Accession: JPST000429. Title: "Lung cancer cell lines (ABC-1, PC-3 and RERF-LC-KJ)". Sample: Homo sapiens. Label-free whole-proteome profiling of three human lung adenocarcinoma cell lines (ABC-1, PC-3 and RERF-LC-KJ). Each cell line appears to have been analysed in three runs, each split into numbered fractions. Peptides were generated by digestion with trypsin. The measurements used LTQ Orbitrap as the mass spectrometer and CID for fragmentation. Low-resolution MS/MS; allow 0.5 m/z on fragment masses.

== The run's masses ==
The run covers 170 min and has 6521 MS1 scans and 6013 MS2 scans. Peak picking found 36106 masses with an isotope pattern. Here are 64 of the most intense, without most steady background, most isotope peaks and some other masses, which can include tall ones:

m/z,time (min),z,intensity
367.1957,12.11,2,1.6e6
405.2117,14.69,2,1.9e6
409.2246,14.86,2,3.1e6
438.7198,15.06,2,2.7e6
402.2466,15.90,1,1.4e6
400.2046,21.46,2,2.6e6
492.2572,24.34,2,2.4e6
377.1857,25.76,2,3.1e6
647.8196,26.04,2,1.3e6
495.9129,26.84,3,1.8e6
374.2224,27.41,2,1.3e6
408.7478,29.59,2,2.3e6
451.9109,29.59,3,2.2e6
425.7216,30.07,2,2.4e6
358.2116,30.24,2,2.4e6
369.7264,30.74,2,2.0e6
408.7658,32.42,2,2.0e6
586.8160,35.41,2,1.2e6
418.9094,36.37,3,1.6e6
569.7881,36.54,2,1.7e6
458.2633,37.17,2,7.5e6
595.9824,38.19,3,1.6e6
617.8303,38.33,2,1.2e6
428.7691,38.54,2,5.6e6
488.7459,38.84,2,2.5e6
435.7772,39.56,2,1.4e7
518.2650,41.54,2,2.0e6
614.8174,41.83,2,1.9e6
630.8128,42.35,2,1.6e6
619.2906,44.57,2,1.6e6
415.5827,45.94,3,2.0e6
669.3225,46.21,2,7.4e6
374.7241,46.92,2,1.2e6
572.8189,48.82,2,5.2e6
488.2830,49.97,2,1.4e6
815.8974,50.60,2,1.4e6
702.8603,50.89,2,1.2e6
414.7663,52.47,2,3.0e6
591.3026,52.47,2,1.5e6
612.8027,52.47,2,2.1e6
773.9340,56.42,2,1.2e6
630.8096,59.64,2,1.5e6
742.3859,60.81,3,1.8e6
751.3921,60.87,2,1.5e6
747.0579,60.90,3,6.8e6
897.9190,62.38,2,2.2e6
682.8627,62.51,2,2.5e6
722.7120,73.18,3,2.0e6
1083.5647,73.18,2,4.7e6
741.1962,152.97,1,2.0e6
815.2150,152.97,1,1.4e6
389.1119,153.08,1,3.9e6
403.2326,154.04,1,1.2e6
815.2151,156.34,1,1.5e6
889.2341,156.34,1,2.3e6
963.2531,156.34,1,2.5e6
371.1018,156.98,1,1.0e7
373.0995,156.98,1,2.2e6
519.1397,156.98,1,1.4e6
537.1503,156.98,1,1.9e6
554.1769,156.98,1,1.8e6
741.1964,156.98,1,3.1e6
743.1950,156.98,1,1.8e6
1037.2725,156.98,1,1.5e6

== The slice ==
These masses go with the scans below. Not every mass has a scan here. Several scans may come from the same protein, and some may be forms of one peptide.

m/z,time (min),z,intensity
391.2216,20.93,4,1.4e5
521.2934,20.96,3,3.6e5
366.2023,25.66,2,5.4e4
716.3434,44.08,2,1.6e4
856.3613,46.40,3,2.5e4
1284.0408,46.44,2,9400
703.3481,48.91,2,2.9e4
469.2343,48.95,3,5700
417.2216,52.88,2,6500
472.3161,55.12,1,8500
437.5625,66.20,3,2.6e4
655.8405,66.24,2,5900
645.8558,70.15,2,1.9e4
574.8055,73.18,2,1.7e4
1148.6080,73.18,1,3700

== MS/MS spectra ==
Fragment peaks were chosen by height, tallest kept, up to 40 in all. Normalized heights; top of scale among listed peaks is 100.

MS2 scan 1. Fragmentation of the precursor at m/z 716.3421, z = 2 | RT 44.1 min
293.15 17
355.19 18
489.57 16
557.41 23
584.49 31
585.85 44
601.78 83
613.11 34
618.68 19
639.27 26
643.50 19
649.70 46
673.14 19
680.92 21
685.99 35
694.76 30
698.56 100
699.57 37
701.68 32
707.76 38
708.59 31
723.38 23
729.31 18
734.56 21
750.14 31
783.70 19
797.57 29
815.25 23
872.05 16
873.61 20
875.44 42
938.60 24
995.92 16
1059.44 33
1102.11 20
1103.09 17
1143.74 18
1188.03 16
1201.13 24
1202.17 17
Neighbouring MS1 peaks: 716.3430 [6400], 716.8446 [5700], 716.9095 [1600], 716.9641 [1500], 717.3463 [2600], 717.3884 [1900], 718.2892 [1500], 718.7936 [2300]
Peak identities: 875.44 is y7 | 1102.11 is y9 +NL | 685.99 is b6 | 1059.44 is b9 +DEE | 1103.09 is y9 M+1
Proposed peptides:
#1 VMVNLEDEEEPK (prob. 98%)
Source protein: Thioredoxin domain-containing protein 12 (TXNDC12, O95881)

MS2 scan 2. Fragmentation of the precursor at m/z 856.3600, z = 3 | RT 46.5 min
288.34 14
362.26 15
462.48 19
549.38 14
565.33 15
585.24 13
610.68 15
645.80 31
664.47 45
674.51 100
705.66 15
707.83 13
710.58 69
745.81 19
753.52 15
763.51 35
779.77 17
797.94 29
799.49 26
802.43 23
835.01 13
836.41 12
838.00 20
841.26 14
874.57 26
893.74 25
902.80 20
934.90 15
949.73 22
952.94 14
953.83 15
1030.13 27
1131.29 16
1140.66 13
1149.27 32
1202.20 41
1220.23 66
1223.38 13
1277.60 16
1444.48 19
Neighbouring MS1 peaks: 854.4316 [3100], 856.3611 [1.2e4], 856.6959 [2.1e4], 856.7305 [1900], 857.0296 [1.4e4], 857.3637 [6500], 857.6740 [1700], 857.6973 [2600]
Peak identities: 288.34 is y2 +LR | 462.48 is y3 +C[+71.0371] | 549.38 is y4 +S | 664.47 is y5 +D | 763.51 is y6 +V | 949.73 is y8 +GE | 645.80 is y11++ +PDE | 674.51 is y12++ +G | 802.43 is y15++ +GQA | 362.26 is b3 +FVD | 1149.27 is b11 | 610.68 is b12++ +A | 1277.60 is b13 +G | 902.80 is b18++ | 1140.66 is b22++ | 874.57 is y7-H2O | 1030.13 is y20-H2O++
Proposed peptides:
#1 FVDEEDGGDGQAGPDEGEVDSC[+71.0371]LR (prob. 90%)
Source protein: Actin-related protein 2/3 complex subunit 5 (ARPC5, O15511)

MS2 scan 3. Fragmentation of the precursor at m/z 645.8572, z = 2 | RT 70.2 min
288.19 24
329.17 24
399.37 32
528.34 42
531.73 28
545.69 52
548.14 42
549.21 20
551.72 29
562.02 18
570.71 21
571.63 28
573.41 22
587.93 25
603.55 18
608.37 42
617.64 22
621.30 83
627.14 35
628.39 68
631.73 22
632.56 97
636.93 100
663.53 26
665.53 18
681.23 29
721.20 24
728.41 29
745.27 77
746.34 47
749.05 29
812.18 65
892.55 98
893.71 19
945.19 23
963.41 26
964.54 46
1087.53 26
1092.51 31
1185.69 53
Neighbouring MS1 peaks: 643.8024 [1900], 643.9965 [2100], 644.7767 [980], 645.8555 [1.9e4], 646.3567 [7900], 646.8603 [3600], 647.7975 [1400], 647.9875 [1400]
Peak identities: 632.56 is y6 | 745.27 is y7 +I | 892.55 is y8 +F | 963.41 is y9 +A | 1092.51 is y10 +E | 399.37 is b4 | 528.34 is b5-H2O or y5-NH3 | 728.41 is b7-H2O or y7-NH3 | 636.93 is prec-H2O++ | 893.71 is y8 M+1
Proposed peptides:
#1 PTEAFISGLLDK (prob. 99%)
Source protein: Protein phosphatase 1 regulatory subunit 14B (PPP1R14B, Q96C90) (or a close relative)

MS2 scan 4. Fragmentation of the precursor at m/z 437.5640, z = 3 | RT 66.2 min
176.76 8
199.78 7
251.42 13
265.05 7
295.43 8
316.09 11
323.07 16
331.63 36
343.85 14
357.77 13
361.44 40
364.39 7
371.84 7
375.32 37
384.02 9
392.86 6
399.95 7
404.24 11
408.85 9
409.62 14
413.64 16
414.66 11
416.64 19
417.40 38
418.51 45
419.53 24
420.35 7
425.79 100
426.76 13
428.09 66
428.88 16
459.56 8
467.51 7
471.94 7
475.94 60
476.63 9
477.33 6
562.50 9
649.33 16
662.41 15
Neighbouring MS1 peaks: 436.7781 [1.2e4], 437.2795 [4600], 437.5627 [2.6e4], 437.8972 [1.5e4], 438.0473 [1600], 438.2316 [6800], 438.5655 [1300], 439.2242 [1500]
Peak identities: 361.44 is y2 +WR | 662.41 is y4 +WD | 375.32 is y5++ +S | 425.79 is y6++ +T | 251.42 is b2 +LH | 364.39 is b3 +L | 562.50 is b5 +PT | 649.33 is b6 +S | 418.51 is b7++ +W | 475.94 is b8++ +D
Proposed peptides:
#1 LHLPTSWDWR (prob. 99%)
Source protein: Dipeptidyl peptidase 1 (CTSC, P53634)

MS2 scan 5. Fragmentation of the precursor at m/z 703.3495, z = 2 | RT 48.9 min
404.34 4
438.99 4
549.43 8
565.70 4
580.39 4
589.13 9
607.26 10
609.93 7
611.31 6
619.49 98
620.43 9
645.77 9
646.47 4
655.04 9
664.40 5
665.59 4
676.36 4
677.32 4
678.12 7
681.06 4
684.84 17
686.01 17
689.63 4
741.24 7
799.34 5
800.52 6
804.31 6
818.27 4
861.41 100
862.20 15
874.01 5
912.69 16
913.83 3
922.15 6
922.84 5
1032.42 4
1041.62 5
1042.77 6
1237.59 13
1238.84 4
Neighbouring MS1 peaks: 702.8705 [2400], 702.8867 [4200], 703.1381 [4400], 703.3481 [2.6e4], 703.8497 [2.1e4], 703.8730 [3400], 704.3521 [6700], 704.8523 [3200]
Peak identities: 549.43 is y4 | 799.34 is y6 +SY | 912.69 is y7 +I | 1041.62 is y8 +E | 1237.59 is y10 +PV | 619.49 is y10++ | 655.04 is y11++ +A | 607.26 is b6 | 676.36 is b7-H2O | 913.83 is y7 M+1
Proposed peptides:
#1 PAPVEISYENMR (prob. 99%)
Source protein: Protein tyrosine phosphatase type IVA 2 (PTP4A2, Q12974)

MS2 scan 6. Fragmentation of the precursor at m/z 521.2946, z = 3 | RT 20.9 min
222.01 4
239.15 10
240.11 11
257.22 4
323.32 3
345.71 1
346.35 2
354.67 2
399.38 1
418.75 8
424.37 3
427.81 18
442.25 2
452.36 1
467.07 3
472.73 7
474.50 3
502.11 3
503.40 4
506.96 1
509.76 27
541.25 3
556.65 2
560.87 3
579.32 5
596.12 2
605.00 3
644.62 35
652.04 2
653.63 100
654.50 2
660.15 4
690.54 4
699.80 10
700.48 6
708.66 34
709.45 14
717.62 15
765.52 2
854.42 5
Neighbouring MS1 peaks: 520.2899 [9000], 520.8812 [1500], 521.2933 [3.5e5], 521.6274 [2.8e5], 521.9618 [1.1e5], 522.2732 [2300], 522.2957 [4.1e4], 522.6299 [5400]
Peak identities: 502.11 is y5 | 660.15 is y7 +SA | 854.42 is y9 +PP | 427.81 is y9++ | 605.00 is y13++ | 653.63 is y14++ +P | 717.62 is y15++ +K | 257.22 is b3 +AGK | 579.32 is b7 | 354.67 is b8++ +E | 418.75 is y9-H2O++ | 239.15 is b3-H2O | 240.11 is b3-NH3 | 708.66 is y15-H2O++ or b8
Proposed peptides:
#1 AGKPPGAEPPSAAAKGR (prob. 90%)
Source protein: Microtubule cross-linking factor 1 (MTCL1, Q9Y4B5)

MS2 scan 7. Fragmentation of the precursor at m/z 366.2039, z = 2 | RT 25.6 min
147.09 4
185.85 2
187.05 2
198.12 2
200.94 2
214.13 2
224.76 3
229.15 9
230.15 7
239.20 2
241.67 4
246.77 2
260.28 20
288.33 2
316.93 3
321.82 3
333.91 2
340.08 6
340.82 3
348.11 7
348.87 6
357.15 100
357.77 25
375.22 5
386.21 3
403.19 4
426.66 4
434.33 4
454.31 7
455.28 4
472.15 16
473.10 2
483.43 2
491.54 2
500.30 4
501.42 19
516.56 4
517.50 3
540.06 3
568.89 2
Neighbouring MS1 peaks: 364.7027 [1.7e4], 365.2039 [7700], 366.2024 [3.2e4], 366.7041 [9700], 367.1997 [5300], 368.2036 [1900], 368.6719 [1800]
Peak identities: 147.09 is y1 +K | 375.22 is y3 +DL | 260.28 is y2 or b3 | 472.15 is b5 or y4
Proposed peptides:
#1 TSAPDLK (prob. 40%)
#2 something unlisted (prob. 60%)
Source protein: Microtubule-associated protein 4 (MAP4, P27816), if the peptide is right

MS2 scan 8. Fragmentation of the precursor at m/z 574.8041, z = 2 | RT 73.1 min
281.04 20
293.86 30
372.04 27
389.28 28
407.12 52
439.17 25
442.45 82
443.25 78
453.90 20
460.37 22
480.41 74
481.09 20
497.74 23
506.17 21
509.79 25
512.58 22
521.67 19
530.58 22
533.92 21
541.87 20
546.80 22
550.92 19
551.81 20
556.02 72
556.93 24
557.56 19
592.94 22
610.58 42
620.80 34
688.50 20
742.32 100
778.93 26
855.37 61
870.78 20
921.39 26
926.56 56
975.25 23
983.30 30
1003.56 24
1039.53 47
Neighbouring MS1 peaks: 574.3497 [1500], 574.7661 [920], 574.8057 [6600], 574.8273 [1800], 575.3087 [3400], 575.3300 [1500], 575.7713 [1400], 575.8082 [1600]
Peak identities: 407.12 is y4 | 506.17 is y5 +V | 921.39 is y9 | 742.32 is b8 | 855.37 is b9 +I | 926.56 is b10 +A | 983.30 is b11 +G
Proposed peptides:
#1 GAVSAEQVIAGF (prob. 99%)
Source protein: Prefoldin subunit 2 (PFDN2, Q9UHV9)

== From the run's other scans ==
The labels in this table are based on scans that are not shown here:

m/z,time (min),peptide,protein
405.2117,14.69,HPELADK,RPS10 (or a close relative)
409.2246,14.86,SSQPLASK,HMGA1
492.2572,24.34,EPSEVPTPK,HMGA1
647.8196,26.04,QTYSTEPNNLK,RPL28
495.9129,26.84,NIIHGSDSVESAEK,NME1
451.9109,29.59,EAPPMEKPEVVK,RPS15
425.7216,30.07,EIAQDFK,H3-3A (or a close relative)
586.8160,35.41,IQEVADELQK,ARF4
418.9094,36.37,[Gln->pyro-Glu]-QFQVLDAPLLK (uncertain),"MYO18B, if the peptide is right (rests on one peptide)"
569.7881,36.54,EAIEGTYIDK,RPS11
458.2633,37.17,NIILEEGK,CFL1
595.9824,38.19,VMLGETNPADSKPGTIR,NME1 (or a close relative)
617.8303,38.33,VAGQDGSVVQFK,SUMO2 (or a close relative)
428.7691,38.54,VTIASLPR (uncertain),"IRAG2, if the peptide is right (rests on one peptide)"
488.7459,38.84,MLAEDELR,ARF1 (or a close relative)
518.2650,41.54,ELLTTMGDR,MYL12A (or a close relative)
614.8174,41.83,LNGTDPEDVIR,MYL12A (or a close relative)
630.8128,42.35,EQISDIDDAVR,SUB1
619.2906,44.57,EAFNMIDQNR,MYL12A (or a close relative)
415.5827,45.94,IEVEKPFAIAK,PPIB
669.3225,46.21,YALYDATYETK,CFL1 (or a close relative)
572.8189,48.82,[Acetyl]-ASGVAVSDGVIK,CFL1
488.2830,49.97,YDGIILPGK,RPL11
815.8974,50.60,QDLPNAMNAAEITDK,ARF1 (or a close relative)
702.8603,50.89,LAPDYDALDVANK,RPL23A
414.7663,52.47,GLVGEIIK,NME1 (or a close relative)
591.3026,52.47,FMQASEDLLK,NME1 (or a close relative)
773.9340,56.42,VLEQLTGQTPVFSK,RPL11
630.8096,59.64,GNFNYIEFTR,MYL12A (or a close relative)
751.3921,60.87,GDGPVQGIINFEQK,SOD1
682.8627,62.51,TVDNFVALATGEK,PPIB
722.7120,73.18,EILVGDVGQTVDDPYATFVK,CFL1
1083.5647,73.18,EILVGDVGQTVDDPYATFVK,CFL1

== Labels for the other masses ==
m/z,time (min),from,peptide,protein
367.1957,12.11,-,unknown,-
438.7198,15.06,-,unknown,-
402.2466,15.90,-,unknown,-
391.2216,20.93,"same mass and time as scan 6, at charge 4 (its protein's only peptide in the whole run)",AGKPPGAEPPSAAAKGR,MTCL1 (rests on one peptide)
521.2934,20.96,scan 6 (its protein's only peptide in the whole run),AGKPPGAEPPSAAAKGR,MTCL1 (rests on one peptide)
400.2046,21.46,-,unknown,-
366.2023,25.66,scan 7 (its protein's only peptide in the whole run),TSAPDLK (only a guess),"MAP4, if the peptide is right (rests on one peptide)"
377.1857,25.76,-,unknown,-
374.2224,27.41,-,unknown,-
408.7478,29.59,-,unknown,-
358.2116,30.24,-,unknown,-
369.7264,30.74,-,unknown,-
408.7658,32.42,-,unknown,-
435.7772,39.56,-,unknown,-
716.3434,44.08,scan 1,VMVNLEDEEEPK,TXNDC12
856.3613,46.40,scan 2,FVDEEDGGDGQAGPDEGEVDSC[+71.0371]LR,ARPC5
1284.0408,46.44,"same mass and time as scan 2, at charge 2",FVDEEDGGDGQAGPDEGEVDSC[+71.0371]LR,ARPC5
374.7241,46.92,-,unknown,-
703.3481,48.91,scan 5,PAPVEISYENMR,PTP4A2
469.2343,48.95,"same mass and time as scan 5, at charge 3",PAPVEISYENMR,PTP4A2
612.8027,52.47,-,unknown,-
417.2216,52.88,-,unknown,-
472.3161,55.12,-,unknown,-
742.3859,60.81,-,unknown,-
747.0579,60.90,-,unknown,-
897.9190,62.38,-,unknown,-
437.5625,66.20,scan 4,LHLPTSWDWR,CTSC
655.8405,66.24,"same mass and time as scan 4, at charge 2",LHLPTSWDWR,CTSC
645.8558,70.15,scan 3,PTEAFISGLLDK,PPP1R14B (or a close relative)
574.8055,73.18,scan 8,GAVSAEQVIAGF,PFDN2
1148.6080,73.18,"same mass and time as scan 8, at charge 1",GAVSAEQVIAGF,PFDN2
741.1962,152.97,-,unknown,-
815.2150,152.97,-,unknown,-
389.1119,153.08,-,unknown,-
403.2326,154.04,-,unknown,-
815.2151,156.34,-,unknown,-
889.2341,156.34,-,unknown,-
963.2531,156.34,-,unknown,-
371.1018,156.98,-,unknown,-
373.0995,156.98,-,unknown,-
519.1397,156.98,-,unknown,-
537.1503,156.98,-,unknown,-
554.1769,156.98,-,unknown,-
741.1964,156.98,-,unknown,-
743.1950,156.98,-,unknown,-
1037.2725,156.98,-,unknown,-